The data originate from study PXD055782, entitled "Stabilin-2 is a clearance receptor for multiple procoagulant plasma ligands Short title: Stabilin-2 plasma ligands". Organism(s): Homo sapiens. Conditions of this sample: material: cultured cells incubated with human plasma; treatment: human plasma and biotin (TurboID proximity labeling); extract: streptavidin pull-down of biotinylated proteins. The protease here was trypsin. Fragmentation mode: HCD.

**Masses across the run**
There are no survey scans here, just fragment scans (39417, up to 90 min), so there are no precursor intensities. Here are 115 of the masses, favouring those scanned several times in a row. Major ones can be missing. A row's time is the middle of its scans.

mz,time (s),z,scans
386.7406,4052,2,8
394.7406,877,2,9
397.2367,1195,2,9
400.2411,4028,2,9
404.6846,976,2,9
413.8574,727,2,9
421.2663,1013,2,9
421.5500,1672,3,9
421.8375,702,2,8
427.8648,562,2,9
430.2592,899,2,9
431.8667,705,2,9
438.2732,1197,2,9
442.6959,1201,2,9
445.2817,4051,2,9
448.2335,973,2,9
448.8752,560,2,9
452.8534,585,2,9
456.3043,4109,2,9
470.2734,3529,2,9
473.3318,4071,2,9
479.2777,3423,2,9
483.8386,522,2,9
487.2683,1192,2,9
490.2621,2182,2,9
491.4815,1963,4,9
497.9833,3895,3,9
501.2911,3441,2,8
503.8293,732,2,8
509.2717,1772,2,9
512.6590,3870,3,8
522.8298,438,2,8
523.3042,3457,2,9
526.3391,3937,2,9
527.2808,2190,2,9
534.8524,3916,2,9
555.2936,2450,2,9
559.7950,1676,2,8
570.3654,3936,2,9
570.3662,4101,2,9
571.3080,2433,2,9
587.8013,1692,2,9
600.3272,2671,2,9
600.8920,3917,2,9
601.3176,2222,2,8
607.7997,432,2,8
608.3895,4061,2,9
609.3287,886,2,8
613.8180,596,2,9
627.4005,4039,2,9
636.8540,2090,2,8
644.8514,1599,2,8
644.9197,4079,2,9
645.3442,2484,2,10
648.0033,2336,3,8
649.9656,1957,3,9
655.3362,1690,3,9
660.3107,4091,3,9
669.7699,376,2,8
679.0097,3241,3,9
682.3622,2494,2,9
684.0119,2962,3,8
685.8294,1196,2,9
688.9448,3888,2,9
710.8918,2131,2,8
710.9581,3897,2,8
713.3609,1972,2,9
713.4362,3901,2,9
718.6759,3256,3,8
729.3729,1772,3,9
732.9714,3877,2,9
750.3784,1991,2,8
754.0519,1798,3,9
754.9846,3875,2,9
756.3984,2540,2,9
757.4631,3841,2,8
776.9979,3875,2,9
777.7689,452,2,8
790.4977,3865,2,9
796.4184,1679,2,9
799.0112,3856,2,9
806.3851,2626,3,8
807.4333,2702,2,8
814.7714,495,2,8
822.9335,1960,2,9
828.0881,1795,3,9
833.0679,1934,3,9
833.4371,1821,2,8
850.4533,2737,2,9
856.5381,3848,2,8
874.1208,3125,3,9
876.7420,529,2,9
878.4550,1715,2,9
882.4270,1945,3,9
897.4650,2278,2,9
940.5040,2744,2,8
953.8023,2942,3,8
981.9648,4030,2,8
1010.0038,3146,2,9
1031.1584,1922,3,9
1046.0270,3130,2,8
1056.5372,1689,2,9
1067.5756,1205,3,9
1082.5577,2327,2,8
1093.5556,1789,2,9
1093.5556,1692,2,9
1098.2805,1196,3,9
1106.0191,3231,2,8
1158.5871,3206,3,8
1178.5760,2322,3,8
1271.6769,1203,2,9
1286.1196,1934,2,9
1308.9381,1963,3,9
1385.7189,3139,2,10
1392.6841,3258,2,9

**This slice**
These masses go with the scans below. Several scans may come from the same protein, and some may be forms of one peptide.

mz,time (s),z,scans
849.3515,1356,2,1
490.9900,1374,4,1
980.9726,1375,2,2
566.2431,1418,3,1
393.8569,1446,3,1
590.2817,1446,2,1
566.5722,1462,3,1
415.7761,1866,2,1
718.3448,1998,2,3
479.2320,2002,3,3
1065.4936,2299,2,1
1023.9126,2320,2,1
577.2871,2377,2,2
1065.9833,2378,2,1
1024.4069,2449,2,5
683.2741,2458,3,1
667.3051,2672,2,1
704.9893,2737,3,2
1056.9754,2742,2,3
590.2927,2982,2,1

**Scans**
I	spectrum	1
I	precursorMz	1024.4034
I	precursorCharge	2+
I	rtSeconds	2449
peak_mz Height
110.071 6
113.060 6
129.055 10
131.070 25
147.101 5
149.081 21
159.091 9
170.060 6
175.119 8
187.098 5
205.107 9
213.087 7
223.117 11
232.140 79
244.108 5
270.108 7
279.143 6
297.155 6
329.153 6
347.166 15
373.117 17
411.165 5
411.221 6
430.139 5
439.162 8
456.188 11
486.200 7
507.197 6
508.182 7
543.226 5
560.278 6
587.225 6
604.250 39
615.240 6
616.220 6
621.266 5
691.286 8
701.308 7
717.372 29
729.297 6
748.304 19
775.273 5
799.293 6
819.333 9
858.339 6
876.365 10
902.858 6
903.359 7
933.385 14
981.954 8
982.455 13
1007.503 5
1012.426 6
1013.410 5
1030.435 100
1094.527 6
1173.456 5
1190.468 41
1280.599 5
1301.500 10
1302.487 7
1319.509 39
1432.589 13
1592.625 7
What each peak is:
175.119 y1
232.140 y2
347.166 y3
507.197 y4
604.250 y5
691.286 y6
748.304 y7
819.333 y8
876.365 y9
933.385 y10
1030.435 y11
1190.468 y12
1319.509 y13
1432.589 y14
1592.625 y15
902.858 y17++
244.108 b2
456.188 b4
616.220 b5
729.297 b6
858.339 b7
587.225 y5-NH3
1012.426 y11-H2O
1013.410 y11-NH3
1301.500 y13-H2O
1302.487 y13-NH3
701.308 a6
213.087 int. PD
270.108 int. GPD
373.117 int. PDC(cam)
430.139 int. GPDC(cam)
486.200 int. PDC(cam)I
615.240 int. PDC(cam)IE
775.273 int. PDC(cam)IEC(cam)
159.091 Imm-W
903.359 y17++ iso1
Putative peptide: WGPDC(cam)IEC(cam)PGGAGSPC(cam)N(deam)GR 99%

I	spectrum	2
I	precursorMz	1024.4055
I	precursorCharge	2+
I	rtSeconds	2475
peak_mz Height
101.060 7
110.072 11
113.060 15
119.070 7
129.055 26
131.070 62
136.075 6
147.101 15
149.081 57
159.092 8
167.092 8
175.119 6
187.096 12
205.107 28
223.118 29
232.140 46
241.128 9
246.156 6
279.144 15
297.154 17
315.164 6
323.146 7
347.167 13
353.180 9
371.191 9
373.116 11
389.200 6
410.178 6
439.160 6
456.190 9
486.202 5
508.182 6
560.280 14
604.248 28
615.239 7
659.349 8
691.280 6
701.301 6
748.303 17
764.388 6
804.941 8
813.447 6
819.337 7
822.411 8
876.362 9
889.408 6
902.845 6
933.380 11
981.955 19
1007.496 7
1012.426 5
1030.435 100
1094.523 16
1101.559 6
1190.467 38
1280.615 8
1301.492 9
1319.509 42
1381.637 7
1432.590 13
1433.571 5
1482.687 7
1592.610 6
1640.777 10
Same precursor as scan 1 and at about the same time. Shared peaks include that scan's y8, y9, y10, y11, y12, y13, y14 and y15.
What each peak is:
175.119 y1
232.140 y2
347.167 y3
604.248 y5
691.280 y6
748.303 y7
819.337 y8
876.362 y9
933.380 y10
1030.435 y11
1190.467 y12
1319.509 y13
1432.590 y14
1592.610 y15
456.190 b4
1012.426 y11-H2O
1301.492 y13-H2O
323.146 b3-H2O
373.116 int. PDC(cam)
486.202 int. PDC(cam)I
615.239 int. PDC(cam)IE
159.092 Imm-W
Putative peptide: WGPDC(cam)IEC(cam)PGGAGSPC(cam)N(deam)GR 99%

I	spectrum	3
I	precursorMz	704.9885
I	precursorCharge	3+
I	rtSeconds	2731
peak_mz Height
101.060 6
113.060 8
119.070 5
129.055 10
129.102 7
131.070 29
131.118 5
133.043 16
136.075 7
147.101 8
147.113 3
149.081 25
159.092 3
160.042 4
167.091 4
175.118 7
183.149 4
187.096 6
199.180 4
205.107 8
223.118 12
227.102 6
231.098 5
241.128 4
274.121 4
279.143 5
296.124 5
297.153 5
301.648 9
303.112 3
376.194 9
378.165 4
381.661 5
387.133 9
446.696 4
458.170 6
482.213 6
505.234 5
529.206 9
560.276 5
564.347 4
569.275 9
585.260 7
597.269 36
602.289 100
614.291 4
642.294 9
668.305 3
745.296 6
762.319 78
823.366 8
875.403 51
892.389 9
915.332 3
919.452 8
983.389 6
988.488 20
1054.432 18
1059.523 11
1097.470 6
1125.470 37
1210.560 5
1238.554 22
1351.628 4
What each peak is:
175.118 y1
376.194 y3
505.234 y4
602.289 y5
301.648 y5++
762.319 y6
381.661 y6++
875.403 y7
988.488 y8
1059.523 y9
387.133 b3
597.269 b5
823.366 b7
983.389 b8
1054.432 b9
1125.470 b10
1238.554 b11
1351.628 b12
585.260 y5-NH3
745.296 y6-NH3
919.452 y16-NH3++
569.275 a5
1097.470 a10
1210.560 a11
227.102 int. PE
274.121 int. LC(cam)
303.112 int. C(cam)AA
458.170 int. PEC(cam)A
529.206 int. PEC(cam)AA
642.294 int. PEC(cam)AAL
668.305 int. PIPEC(cam)A
133.043 Imm-C(cam)
Putative peptide: C(pyrocam)DKPIPEC(cam)AALLC(cam)PENSR 70%

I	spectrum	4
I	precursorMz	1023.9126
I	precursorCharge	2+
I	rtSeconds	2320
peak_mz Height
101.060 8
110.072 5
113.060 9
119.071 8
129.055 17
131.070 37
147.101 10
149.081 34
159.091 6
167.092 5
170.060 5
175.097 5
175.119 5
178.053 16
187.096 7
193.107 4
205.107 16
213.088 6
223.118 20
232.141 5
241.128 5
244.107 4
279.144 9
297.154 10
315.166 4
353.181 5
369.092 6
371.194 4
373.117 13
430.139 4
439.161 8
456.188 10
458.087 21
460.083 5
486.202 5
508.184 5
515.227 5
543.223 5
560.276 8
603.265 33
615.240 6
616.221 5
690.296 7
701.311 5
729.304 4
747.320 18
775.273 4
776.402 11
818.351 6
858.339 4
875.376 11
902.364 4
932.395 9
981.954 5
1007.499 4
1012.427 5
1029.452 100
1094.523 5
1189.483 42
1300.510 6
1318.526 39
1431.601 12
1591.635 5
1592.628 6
Relative to scan 1, the neutral mass is about 0.98 Da lighter. Shared peaks include scan 1's b2, b4, b5, b6, b7, y1 and y2. Shifted by that mass: scan 1's y5 to 603.265, y6 to 690.296, y7 to 747.320, y8 to 818.351, y9 to 875.376.
What each peak is:
175.119 y1
232.141 y2
603.265 y5
690.296 y6
747.320 y7
818.351 y8
875.376 y9
932.395 y10
1029.452 y11
515.227 y11++
1189.483 y12
1318.526 y13
1431.601 y14
1591.635 y15
902.364 y17++
244.107 b2
456.188 b4
616.221 b5
729.304 b6
858.339 b7
1300.510 b12
1012.427 y11-NH3
701.311 a6
213.088 int. PD
373.117 int. PDC(cam)
430.139 int. GPDC(cam)
486.202 int. PDC(cam)I
615.240 int. PDC(cam)IE
775.273 int. PDC(cam)IEC(cam)
159.091 Imm-W
1592.628 y15 iso1
Putative peptide: WGPDC(cam)IEC(cam)PGGAGSPC(cam)NGR 99%

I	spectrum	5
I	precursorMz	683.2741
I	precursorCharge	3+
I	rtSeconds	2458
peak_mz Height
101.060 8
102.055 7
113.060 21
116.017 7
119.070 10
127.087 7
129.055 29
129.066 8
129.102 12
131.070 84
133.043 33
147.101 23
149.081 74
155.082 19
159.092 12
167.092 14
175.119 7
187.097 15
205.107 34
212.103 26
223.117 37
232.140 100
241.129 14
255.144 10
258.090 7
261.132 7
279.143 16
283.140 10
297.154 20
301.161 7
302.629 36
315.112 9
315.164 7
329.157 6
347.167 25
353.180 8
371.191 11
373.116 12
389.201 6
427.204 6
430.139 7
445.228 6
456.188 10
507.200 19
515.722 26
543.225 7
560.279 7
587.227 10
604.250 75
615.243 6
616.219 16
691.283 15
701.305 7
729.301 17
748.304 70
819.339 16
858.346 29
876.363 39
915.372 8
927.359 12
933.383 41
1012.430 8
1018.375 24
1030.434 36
The same neutral mass as scan 2, at another charge and at about the same time. Recurring here: that scan's y3, y5, y6, y7, y8, y9, y10 and y11.
What each peak is:
175.119 y1
232.140 y2
347.167 y3
507.200 y4
604.250 y5
302.629 y5++
691.283 y6
748.304 y7
819.339 y8
876.363 y9
933.383 y10
1030.434 y11
515.722 y11++
456.188 b4
616.219 b5
729.301 b6
858.346 b7
1018.375 b8
329.157 y3-H2O
587.227 y5-NH3
915.372 y10-H2O
1012.430 y11-H2O
701.305 a6
127.087 int. GP-CO
129.066 int. GA
155.082 int. GP
212.103 int. PGG
258.090 int. C(cam)P
283.140 int. PGGA
315.112 int. C(cam)PG
373.116 int. PDC(cam)
430.139 int. GPDC(cam)
615.243 int. PDC(cam)IE
102.055 Imm-E
133.043 Imm-C(cam)
159.092 Imm-W
Putative peptide: WGPDC(cam)IEC(cam)PGGAGSPC(cam)N(deam)GR 99%

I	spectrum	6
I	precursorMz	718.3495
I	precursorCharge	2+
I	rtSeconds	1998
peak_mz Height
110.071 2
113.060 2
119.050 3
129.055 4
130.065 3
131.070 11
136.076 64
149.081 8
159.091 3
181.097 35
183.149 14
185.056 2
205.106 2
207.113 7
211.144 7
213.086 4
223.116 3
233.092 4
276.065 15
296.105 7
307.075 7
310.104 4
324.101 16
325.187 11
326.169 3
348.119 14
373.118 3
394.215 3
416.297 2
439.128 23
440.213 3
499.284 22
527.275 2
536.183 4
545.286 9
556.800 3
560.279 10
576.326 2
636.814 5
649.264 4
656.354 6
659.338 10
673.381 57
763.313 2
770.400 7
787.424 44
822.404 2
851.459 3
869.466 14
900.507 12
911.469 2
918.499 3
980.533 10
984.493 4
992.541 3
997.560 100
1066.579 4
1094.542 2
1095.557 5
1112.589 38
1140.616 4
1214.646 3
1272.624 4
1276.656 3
What each peak is:
416.297 y3
576.326 y4
673.381 y5
787.424 y6
394.215 y6++
900.507 y7
997.560 y8
499.284 y8++
1112.589 y9
556.800 y9++
1272.624 y10
636.814 y10++
324.101 b2
439.128 b3
536.183 b4
649.264 b5
763.313 b6
656.354 y5-NH3
770.400 y6-NH3
980.533 y8-NH3
1095.557 y9-NH3
296.105 a2
183.149 int. PI-CO
211.144 int. PI
213.086 int. DP
276.065 int. C(cam)D
325.187 int. PIN
326.169 int. DPI
373.118 int. C(cam)DP
440.213 int. DPIN
527.275 int. PC(cam)LR
136.076 Imm-Y
Putative peptide: YC(cam)DPINPC(cam)LRK 90%

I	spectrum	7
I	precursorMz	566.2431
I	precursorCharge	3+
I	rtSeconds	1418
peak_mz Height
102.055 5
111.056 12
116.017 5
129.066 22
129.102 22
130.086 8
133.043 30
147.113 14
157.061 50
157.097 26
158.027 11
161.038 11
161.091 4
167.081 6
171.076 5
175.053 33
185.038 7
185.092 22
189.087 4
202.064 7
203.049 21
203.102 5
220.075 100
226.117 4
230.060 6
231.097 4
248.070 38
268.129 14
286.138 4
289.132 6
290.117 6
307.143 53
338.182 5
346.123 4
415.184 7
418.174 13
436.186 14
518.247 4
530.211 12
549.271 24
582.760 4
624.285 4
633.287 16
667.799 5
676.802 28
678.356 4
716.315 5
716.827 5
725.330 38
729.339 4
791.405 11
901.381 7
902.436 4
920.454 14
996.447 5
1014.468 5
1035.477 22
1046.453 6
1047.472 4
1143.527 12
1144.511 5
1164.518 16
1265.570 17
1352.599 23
What each peak is:
147.113 y1
307.143 y2
436.186 y3
549.271 y4
791.405 y6
920.454 y7
1035.477 y8
518.247 y8++
1164.518 y9
582.760 y9++
1265.570 y10
633.287 y10++
1352.599 y11
676.802 y11++
725.330 y12++
248.070 b2
129.102 y1-H2O
130.086 y1-NH3
289.132 y2-H2O
290.117 y2-NH3
418.174 y3-H2O
902.436 y7-H2O
624.285 y10-H2O++
667.799 y11-H2O++
230.060 b2-H2O
133.043 a1
220.075 a2
157.097 int. SP-CO
161.091 int. ST-CO
167.081 int. SP-H2O
171.076 int. ST-H2O
185.092 int. SP
189.087 int. ST
203.102 int. TE-CO
231.097 int. TE
268.129 int. PST-H2O
286.138 int. PST
346.123 int. TED
415.184 int. PSTE
530.211 int. PSTED
102.055 Imm-E
Putative peptide: C(cam)SPSTEDENKLEC(cam)K 99%

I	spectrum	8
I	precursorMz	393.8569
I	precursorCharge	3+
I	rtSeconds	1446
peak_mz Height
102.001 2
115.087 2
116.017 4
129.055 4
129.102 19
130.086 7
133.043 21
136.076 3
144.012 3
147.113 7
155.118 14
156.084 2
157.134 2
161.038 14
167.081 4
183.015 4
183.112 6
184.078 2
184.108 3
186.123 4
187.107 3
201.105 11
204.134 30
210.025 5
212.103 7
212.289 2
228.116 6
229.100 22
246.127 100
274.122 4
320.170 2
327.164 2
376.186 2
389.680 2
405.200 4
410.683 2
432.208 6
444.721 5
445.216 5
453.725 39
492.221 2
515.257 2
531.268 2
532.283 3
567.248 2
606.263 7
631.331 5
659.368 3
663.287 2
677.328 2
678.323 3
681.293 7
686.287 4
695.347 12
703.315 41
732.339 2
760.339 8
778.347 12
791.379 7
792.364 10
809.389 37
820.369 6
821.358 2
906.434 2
What each peak is:
147.113 y1
204.134 y2
376.186 y4
532.283 y5
695.347 y6
809.389 y7
405.200 y7++
906.434 y8
453.725 y8++
274.122 b2
129.102 y1-H2O
130.086 y1-NH3
186.123 y2-H2O
187.107 y2-NH3
515.257 y5-NH3
678.323 y6-NH3
791.379 y7-H2O
792.364 y7-NH3
444.721 y8-H2O++
445.216 y8-NH3++
133.043 a1
246.127 a2
184.108 int. PN-CO
212.103 int. PN
320.170 int. YR
492.221 int. YRGD
531.268 int. PNYR
703.315 int. PNYRGD
136.076 Imm-Y
Putative peptide: C(cam)LPNYRGDGK 99%

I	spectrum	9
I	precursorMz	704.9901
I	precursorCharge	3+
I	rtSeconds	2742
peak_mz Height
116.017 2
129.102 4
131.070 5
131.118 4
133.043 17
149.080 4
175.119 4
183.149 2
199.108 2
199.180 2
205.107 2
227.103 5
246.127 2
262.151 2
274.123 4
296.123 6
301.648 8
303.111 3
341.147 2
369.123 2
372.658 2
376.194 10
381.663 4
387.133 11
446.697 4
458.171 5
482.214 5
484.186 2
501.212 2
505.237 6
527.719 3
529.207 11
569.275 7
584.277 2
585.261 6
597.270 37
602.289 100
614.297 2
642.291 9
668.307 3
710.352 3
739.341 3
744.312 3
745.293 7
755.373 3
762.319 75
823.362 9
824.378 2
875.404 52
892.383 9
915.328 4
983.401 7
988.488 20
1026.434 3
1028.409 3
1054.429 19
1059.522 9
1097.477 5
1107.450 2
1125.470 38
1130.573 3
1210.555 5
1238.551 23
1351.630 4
What each peak is:
175.119 y1
262.151 y2
376.194 y3
505.237 y4
602.289 y5
301.648 y5++
762.319 y6
381.663 y6++
875.404 y7
988.488 y8
1059.522 y9
387.133 b3
484.186 b4
597.270 b5
823.362 b7
983.401 b8
1054.429 b9
527.719 b9++
1125.470 b10
1238.551 b11
1351.630 b12
584.277 y5-H2O
585.261 y5-NH3
744.312 y6-H2O
745.293 y6-NH3
372.658 y6-H2O++
369.123 b3-H2O
1107.450 b10-H2O
116.017 a1
569.275 a5
1026.434 a9
1097.477 a10
1210.555 a11
199.108 int. PE-CO
227.103 int. PE
246.127 int. LC(cam)-CO
274.123 int. LC(cam)
303.111 int. C(cam)AA
341.147 int. PEN
458.171 int. PEC(cam)A
529.207 int. PEC(cam)AA
642.291 int. PEC(cam)AAL
668.307 int. PIPEC(cam)A
133.043 Imm-C(cam)
Putative peptide: C(pyrocam)DKPIPEC(cam)AALLC(cam)PENSR 70%

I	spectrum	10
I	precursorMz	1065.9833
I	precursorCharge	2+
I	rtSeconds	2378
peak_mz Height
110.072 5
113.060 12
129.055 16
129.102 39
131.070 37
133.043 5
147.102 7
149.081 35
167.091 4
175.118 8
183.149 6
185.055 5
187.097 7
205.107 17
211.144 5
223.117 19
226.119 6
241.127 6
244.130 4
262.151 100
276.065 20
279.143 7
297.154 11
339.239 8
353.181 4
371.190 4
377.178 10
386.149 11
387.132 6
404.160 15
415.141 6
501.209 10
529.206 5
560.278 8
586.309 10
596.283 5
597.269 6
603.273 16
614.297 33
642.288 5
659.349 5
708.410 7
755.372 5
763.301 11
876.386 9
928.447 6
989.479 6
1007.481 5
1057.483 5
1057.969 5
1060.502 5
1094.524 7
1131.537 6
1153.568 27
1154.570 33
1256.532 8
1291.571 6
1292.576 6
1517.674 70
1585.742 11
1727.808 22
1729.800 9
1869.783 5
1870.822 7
What each peak is:
175.118 y1
262.151 y2
377.178 y3
603.273 y5
763.301 y6
876.386 y7
989.479 y8
1060.502 y9
1131.537 y10
1291.571 y11
1517.674 y13
1727.808 y15
928.447 y16++
276.065 b2
404.160 b3
501.209 b4
614.297 b5
386.149 b3-H2O
387.132 b3-NH3
596.283 b5-H2O
597.269 b5-NH3
133.043 a1
1057.483 parent-NH3++
183.149 int. PI-CO
211.144 int. PI
244.130 int. DK
339.239 int. KPI
529.206 int. PEC(cam)AA
642.288 int. PEC(cam)AAL
1292.576 y11 iso1
Putative peptide: C(cam)DKPIPEC(cam)AALLC(cam)PEN(deam)SR 99%

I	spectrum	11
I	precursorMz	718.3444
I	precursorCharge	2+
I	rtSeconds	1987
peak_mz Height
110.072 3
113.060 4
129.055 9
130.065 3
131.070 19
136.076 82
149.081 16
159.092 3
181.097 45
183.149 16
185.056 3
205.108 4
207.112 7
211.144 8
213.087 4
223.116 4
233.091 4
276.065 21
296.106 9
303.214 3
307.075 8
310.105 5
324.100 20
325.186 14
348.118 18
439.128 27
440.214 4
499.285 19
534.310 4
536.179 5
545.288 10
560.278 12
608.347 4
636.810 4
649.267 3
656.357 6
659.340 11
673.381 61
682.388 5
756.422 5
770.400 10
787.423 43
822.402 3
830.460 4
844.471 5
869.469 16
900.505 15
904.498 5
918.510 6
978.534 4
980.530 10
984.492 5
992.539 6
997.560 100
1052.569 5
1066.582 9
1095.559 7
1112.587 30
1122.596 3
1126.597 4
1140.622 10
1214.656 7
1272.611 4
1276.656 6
The same precursor as scan 6 and at about the same time. Shared peaks include that scan's y5, y6, y7, y8, y8++, y9, y10 and y10++.
What each peak is:
303.214 y2
673.381 y5
787.423 y6
900.505 y7
997.560 y8
499.285 y8++
1112.587 y9
1272.611 y10
636.810 y10++
324.100 b2
439.128 b3
536.179 b4
649.267 b5
656.357 y5-NH3
770.400 y6-NH3
980.530 y8-NH3
1095.559 y9-NH3
296.106 a2
183.149 int. PI-CO
211.144 int. PI
213.087 int. DP
276.065 int. C(cam)D
325.186 int. PIN
440.214 int. DPIN
136.076 Imm-Y
Putative peptide: YC(cam)DPINPC(cam)LRK 99%

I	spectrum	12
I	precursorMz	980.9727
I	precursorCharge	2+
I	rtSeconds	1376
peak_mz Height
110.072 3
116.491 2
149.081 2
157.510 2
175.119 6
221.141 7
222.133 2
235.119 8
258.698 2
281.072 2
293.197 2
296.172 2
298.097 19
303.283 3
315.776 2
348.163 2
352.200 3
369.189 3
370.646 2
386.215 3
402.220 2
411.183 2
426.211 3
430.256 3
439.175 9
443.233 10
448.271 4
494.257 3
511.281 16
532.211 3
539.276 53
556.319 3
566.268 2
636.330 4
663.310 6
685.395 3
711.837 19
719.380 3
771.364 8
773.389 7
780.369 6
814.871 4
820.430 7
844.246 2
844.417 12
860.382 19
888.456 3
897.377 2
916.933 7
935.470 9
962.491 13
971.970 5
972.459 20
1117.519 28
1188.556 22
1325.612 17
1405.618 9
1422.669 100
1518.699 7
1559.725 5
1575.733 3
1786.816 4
What each peak is:
175.119 y1
386.215 y3
443.233 y4
556.319 y5
719.380 y6
820.430 y7
1117.519 y9
1188.556 y10
1325.612 y11
663.310 y11++
1422.669 y12
711.837 y12++
1559.725 y13
780.369 y13++
860.382 y14++
916.933 y15++
402.220 b3
539.276 b4
636.330 b5
773.389 b6
844.417 b7
1405.618 b11
1518.699 b12
1575.733 b13
1786.816 b15
369.189 y3-NH3
426.211 y4-NH3
771.364 y13-H2O++
511.281 a4
971.970 parent-H2O++
972.459 parent-NH3++
235.119 int. HP
298.097 int. C(cam)H
411.183 int. IC(cam)H
532.211 int. C(cam)HPH
110.072 Imm-H
Putative peptide: KIC(cam)HPHAHC(cam)TYLGPNR 99%

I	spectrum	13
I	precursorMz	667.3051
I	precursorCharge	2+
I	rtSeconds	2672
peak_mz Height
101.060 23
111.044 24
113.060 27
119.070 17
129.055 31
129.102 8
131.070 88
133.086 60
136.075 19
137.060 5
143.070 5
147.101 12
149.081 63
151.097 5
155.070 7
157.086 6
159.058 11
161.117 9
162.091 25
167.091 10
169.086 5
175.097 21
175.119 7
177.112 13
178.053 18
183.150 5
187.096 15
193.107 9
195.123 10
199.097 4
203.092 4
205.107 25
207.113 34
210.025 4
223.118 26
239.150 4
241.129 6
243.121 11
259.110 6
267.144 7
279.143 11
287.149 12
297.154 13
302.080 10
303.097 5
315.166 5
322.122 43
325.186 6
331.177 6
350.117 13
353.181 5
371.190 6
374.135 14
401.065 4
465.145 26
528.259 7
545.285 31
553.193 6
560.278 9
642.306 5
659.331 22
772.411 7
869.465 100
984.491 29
What each peak is:
175.119 y1
545.285 y4
659.331 y5
772.411 y6
869.465 y7
984.491 y8
350.117 b2
465.145 b3
528.259 y4-NH3
642.306 y5-NH3
162.091 a1
322.122 a2
325.186 int. PIN
136.075 Imm-Y
Putative peptide: (+26)-YC(cam)DPINPC(cam)LR 90%

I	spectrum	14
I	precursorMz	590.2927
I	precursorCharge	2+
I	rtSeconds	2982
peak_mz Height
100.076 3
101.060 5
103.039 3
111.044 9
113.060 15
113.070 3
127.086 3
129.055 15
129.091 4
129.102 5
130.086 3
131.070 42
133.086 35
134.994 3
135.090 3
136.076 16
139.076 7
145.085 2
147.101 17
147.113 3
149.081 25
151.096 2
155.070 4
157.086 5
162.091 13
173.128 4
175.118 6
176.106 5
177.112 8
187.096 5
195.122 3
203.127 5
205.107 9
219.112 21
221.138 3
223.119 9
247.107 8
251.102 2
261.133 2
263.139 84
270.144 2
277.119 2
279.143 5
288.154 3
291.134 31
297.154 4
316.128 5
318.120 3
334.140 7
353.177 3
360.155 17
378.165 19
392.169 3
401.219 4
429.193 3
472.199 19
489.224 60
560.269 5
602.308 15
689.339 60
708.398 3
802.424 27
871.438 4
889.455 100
What each peak is:
175.118 y1
392.169 y3
489.224 y4
602.308 y5
689.339 y6
802.424 y7
889.455 y8
291.134 b2
378.165 b3
318.120 y2-NH3
472.199 y4-NH3
871.438 y8-H2O
360.155 b3-H2O
560.269 b5-H2O
100.076 a1
263.139 a2
251.102 int. YS
270.144 int. SLS-H2O
288.154 int. SLS
136.076 Imm-Y
Putative peptide: (+26)-TYSLSLPGC(cam)R 75%

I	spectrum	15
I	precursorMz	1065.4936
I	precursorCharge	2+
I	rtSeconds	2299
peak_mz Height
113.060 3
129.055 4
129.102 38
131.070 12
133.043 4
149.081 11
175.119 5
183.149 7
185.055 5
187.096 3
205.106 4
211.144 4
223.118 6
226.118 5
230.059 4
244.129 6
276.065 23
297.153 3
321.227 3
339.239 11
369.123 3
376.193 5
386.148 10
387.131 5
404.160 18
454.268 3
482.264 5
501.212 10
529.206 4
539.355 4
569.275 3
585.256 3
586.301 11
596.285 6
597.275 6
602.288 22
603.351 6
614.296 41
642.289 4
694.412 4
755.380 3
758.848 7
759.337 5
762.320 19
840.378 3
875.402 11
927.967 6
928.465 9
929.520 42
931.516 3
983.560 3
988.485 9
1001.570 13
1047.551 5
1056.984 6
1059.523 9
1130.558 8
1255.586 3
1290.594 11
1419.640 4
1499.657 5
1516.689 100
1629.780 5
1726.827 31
Against scan 10, this peptide measures about 0.98 Da lighter. The peaks in common include scan 10's b2, b3, b4, b5 and y1. Shifted by that mass: scan 10's y3 to 376.193, y5 to 602.288, y6 to 762.320, y7 to 875.402, y8 to 988.485.
What each peak is:
175.119 y1
376.193 y3
602.288 y5
762.320 y6
875.402 y7
988.485 y8
1059.523 y9
1130.558 y10
1290.594 y11
1419.640 y12
1516.689 y13
758.848 y13++
1629.780 y14
1726.827 y15
927.967 y16++
276.065 b2
404.160 b3
501.212 b4
614.296 b5
1255.586 b11
585.256 y5-NH3
1499.657 y13-NH3
386.148 b3-H2O
387.131 b3-NH3
596.285 b5-H2O
597.275 b5-NH3
133.043 a1
586.301 a5
1056.984 parent-NH3++
183.149 int. PI-CO
211.144 int. PI
244.129 int. DK
339.239 int. KPI
454.268 int. DKPI
529.206 int. PEC(cam)AA
642.289 int. PEC(cam)AAL
928.465 y16++ iso1
Putative peptide: C(cam)DKPIPEC(cam)AALLC(cam)PENSR 99%

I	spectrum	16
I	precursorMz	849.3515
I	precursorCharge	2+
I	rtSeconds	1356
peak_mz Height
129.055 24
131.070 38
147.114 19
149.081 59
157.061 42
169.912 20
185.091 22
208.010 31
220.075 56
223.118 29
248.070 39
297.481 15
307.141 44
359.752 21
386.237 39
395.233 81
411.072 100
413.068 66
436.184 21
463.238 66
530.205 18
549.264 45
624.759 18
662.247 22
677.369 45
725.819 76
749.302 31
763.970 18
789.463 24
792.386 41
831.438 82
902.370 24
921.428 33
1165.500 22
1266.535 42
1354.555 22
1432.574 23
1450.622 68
Against scan 7, the neutral mass is about 0.98 Da heavier. The peaks in common include that scan's b2, y1, y2, y3 and y4. Shifted by that mass, divided by the ion's charge: that scan's y6 to 792.386, y7 to 921.428, y9 to 1165.500, y10 to 1266.535, y12++ to 725.819.
What each peak is:
147.114 y1
307.141 y2
436.184 y3
549.264 y4
677.369 y5
792.386 y6
921.428 y7
1165.500 y9
1266.535 y10
1450.622 y12
725.819 y12++
248.070 b2
662.247 b6
624.759 y10-H2O++
220.075 a2
530.205 int. PSTED
Putative peptide: C(cam)SPSTEDEN(deam)KLEC(cam)K 95%

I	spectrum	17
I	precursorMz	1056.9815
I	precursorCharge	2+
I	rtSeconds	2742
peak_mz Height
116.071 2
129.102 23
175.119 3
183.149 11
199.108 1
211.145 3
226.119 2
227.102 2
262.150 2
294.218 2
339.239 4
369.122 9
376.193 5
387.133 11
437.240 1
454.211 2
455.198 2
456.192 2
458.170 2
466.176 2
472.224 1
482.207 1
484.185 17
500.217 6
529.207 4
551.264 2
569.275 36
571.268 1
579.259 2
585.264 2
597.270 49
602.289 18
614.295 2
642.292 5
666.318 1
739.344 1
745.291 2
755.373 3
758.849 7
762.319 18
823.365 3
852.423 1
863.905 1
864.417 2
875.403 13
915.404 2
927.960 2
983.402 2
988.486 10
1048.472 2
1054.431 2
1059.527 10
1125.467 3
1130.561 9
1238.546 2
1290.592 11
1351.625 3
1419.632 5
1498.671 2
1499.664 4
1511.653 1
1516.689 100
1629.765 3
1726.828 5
Against scan 15, the neutral mass is about 17.02 Da lighter. Shared peaks include scan 15's y10, y11, y12, y13, y13++, y14, y15 and y16++. Shifted by that mass: scan 15's b3 to 387.133, b4 to 484.185, b5 to 597.270, b11 to 1238.546.
What each peak is:
175.119 y1
262.150 y2
376.193 y3
602.289 y5
762.319 y6
875.403 y7
988.486 y8
1059.527 y9
1130.561 y10
1290.592 y11
1419.632 y12
1516.689 y13
758.849 y13++
1629.765 y14
1726.828 y15
927.960 y16++
387.133 b3
484.185 b4
597.270 b5
823.365 b7
983.402 b8
1054.431 b9
1125.467 b10
1238.546 b11
1351.625 b12
1511.653 b13
585.264 y5-NH3
745.291 y6-NH3
1498.671 y13-H2O
1499.664 y13-NH3
369.122 b3-H2O
466.176 b4-H2O
579.259 b5-H2O
456.192 a4
569.275 a5
1048.472 parent-NH3++
183.149 int. PI-CO
199.108 int. PE-CO
211.145 int. PI
227.102 int. PE
339.239 int. KPI
437.240 int. PIPE
458.170 int. PEC(cam)A
500.217 int. IPEC(cam)
529.207 int. PEC(cam)AA
642.292 int. PEC(cam)AAL
Putative peptide: C(pyrocam)DKPIPEC(cam)AALLC(cam)PENSR 75%

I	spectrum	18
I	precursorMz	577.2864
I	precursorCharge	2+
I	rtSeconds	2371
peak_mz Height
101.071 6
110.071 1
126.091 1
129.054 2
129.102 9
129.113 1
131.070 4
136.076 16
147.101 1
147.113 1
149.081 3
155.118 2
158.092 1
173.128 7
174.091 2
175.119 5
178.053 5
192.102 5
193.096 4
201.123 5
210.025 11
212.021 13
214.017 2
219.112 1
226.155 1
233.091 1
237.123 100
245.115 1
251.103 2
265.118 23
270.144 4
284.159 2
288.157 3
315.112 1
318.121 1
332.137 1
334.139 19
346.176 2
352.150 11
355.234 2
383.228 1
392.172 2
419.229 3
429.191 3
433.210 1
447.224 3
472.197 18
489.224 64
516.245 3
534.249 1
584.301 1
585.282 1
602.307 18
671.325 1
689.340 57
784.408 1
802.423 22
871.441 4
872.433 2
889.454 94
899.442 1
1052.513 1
What each peak is:
175.119 y1
392.172 y3
489.224 y4
602.307 y5
689.340 y6
802.423 y7
889.454 y8
1052.513 y9
265.118 b2
352.150 b3
158.092 y1-NH3
318.121 y2-NH3
472.197 y4-NH3
585.282 y5-NH3
671.325 y6-H2O
784.408 y7-H2O
871.441 y8-H2O
872.433 y8-NH3
334.139 b3-H2O
447.224 b4-H2O
237.123 a2
173.128 int. SL-CO
201.123 int. SL
233.091 int. YS-H2O
251.103 int. YS
270.144 int. SLS-H2O
288.157 int. SLS
315.112 int. PGC(cam)
129.113 Imm-R
136.076 Imm-Y
Putative peptide: TYSLSLPGC(cam)R 99%

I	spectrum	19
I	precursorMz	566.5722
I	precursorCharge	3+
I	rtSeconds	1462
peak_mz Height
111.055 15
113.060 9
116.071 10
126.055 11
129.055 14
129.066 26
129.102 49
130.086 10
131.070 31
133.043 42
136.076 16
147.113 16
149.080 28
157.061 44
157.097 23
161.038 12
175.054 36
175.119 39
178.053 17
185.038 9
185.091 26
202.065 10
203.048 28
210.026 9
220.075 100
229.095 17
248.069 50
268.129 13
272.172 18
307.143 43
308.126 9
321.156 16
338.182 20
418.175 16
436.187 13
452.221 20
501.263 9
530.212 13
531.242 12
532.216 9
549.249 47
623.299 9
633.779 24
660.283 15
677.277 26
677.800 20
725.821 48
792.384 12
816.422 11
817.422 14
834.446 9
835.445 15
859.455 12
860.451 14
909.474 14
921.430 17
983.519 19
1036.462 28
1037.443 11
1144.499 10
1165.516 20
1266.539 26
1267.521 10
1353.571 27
The same neutral mass as scan 16, in a different charge state, but 2 min later. The peaks in common include scan 16's y1, y2, y3, y6, y7, y9, y10 and y12++.
What each peak is:
147.113 y1
307.143 y2
436.187 y3
792.384 y6
921.430 y7
1036.462 y8
1165.516 y9
1266.539 y10
633.779 y10++
1353.571 y11
725.821 y12++
248.069 b2
129.102 y1-H2O
130.086 y1-NH3
418.175 y3-H2O
452.221 y7-H2O++
133.043 a1
220.075 a2
530.212 int. PSTED
Putative peptide: C(cam)SPSTEDEN(deam)KLEC(cam)K 98%

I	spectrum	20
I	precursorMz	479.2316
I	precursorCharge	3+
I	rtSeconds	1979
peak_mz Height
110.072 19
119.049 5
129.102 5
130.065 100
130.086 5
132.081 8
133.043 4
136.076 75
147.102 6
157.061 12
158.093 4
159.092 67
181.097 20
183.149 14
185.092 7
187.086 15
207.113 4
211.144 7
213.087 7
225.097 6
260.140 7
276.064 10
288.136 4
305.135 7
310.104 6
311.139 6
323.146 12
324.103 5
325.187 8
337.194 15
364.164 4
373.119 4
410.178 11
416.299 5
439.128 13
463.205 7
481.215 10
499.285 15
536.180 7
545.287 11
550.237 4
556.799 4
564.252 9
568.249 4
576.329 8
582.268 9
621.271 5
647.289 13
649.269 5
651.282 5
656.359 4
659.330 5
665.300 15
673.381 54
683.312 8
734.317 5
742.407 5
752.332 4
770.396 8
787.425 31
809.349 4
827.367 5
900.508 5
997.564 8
The same neutral mass as scan 11, in a different charge state and at about the same time. Shared peaks include scan 11's b3, b4, b5, y5, y6, y7, y8 and y8++.
What each peak is:
416.299 y3
576.329 y4
673.381 y5
337.194 y5++
787.425 y6
900.508 y7
997.564 y8
499.285 y8++
556.799 y9++
324.103 b2
439.128 b3
536.180 b4
649.269 b5
129.102 y1-H2O
130.086 y1-NH3
656.359 y5-NH3
770.396 y6-NH3
621.271 a5
325.187 int. PIN
373.119 int. C(cam)DP
582.268 int. PINPC(cam)
133.043 Imm-C(cam)
136.076 Imm-Y
Putative peptide: YC(cam)DPINPC(cam)LRK 99%

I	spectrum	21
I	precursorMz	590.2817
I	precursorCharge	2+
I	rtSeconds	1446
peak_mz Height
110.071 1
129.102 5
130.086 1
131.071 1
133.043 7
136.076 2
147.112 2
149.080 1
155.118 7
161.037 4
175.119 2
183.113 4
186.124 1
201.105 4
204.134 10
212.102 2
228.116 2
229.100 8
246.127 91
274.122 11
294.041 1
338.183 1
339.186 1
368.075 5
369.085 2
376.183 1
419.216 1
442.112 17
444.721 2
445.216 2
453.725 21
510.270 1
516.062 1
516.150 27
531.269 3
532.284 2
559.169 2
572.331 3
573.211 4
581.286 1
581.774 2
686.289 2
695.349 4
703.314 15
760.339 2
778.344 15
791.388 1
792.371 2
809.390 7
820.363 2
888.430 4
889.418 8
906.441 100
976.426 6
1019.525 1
Same neutral mass as scan 8, at another charge and at about the same time. The peaks in common include that scan's y1, y2, y4, y5, y6, y7, y8 and y8++.
What each peak is:
147.112 y1
204.134 y2
376.183 y4
532.284 y5
695.349 y6
809.390 y7
906.441 y8
453.725 y8++
1019.525 y9
510.270 y9++
274.122 b2
976.426 b8
129.102 y1-H2O
130.086 y1-NH3
186.124 y2-H2O
791.388 y7-H2O
792.371 y7-NH3
888.430 y8-H2O
889.418 y8-NH3
444.721 y8-H2O++
445.216 y8-NH3++
133.043 a1
246.127 a2
581.774 parent-NH3++
212.102 int. PN
531.269 int. PNYR
703.314 int. PNYRGD
136.076 Imm-Y
Putative peptide: C(cam)LPNYRGDGK 99%

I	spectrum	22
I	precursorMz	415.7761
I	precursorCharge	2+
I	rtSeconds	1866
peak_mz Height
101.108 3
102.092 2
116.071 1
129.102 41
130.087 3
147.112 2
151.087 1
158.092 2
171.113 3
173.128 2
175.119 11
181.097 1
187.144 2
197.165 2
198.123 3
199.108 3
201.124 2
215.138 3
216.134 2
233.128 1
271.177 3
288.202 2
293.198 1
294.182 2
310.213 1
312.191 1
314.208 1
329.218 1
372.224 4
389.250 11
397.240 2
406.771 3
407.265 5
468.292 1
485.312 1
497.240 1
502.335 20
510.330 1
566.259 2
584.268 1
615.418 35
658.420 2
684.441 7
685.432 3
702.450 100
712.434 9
What each peak is:
175.119 y1
288.202 y2
389.250 y3
502.335 y4
615.418 y5
702.450 y6
216.134 b2
329.218 b3
158.092 y1-NH3
271.177 y2-NH3
372.224 y3-NH3
485.312 y4-NH3
684.441 y6-H2O
198.123 b2-H2O
199.108 b2-NH3
312.191 b3-NH3
101.108 a1
406.771 parent-H2O++
407.265 parent-NH3++
173.128 int. SL-CO
187.144 int. LT-CO
201.124 int. SL
215.138 int. LT
314.208 int. SLL
Putative peptide: KSLLTIR 99%

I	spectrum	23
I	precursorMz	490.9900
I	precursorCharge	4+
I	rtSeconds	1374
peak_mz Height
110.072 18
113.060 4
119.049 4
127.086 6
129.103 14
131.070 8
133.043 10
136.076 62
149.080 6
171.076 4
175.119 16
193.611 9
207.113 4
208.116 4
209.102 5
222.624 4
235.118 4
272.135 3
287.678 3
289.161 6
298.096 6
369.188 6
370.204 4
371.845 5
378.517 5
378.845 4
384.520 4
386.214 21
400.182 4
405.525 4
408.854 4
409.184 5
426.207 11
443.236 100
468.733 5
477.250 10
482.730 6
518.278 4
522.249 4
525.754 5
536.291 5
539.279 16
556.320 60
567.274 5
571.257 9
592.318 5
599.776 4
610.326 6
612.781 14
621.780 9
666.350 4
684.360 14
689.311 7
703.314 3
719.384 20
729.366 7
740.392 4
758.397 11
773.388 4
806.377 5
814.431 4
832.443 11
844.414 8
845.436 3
Same neutral mass as scan 12, at another charge and at about the same time. Recurring here: that scan's b4, b6, b7, y1, y3, y4, y5 and y6.
What each peak is:
175.119 y1
289.161 y2
386.214 y3
193.611 y3++
443.236 y4
556.320 y5
719.384 y6
539.279 b4
773.388 b6
844.414 b7
571.257 b9++
621.780 b10++
703.314 b11++
272.135 y2-NH3
369.188 y3-NH3
426.207 y4-NH3
522.249 b4-NH3
482.730 b8-NH3++
612.781 b10-H2O++
209.102 int. HA
235.118 int. HP
298.096 int. C(cam)H
110.072 Imm-H
133.043 Imm-C(cam)
136.076 Imm-Y
Putative peptide: KIC(cam)HPHAHC(cam)TYLGPNR 99%

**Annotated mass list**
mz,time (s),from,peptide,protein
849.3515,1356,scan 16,C(cam)SPSTEDEN(deam)KLEC(cam)K,STAB2
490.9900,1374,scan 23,KIC(cam)HPHAHC(cam)TYLGPNR,STAB2
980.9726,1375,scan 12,KIC(cam)HPHAHC(cam)TYLGPNR,STAB2
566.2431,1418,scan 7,C(cam)SPSTEDENKLEC(cam)K,STAB2
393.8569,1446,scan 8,C(cam)LPNYRGDGK,STAB2
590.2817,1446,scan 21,C(cam)LPNYRGDGK,STAB2
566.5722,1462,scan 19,C(cam)SPSTEDEN(deam)KLEC(cam)K,STAB2
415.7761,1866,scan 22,KSLLTIR,STAB2
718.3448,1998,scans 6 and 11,YC(cam)DPINPC(cam)LRK,STAB2
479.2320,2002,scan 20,YC(cam)DPINPC(cam)LRK,STAB2
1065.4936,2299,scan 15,C(cam)DKPIPEC(cam)AALLC(cam)PENSR,STAB2
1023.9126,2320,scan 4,WGPDC(cam)IEC(cam)PGGAGSPC(cam)NGR,STAB2
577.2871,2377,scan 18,TYSLSLPGC(cam)R,STAB2
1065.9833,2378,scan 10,C(cam)DKPIPEC(cam)AALLC(cam)PEN(deam)SR,STAB2
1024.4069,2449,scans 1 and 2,WGPDC(cam)IEC(cam)PGGAGSPC(cam)N(deam)GR,STAB2
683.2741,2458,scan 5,WGPDC(cam)IEC(cam)PGGAGSPC(cam)N(deam)GR,STAB2
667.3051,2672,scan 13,(+26)-YC(cam)DPINPC(cam)LR,STAB2
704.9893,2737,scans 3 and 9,C(pyrocam)DKPIPEC(cam)AALLC(cam)PENSR (uncertain),"STAB2, if the peptide is right"
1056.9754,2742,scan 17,C(pyrocam)DKPIPEC(cam)AALLC(cam)PENSR (uncertain),"STAB2, if the peptide is right"
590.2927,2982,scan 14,(+26)-TYSLSLPGC(cam)R (uncertain),"STAB2, if the peptide is right"

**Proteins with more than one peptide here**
- Scans 1, 2, 4, 5, 6, 7, 8, 10, 11, 12, 13, 15, 16, 18, 19, 20, 21, 22 and 23: 9 peptides of Stabilin-2 (STAB2, Q8WWQ8). These scans cover residues 34-40, 79-88, 105-123 and 192-259 of its 2551 residues. Scans 3, 9, 14 and 17 may belong here too.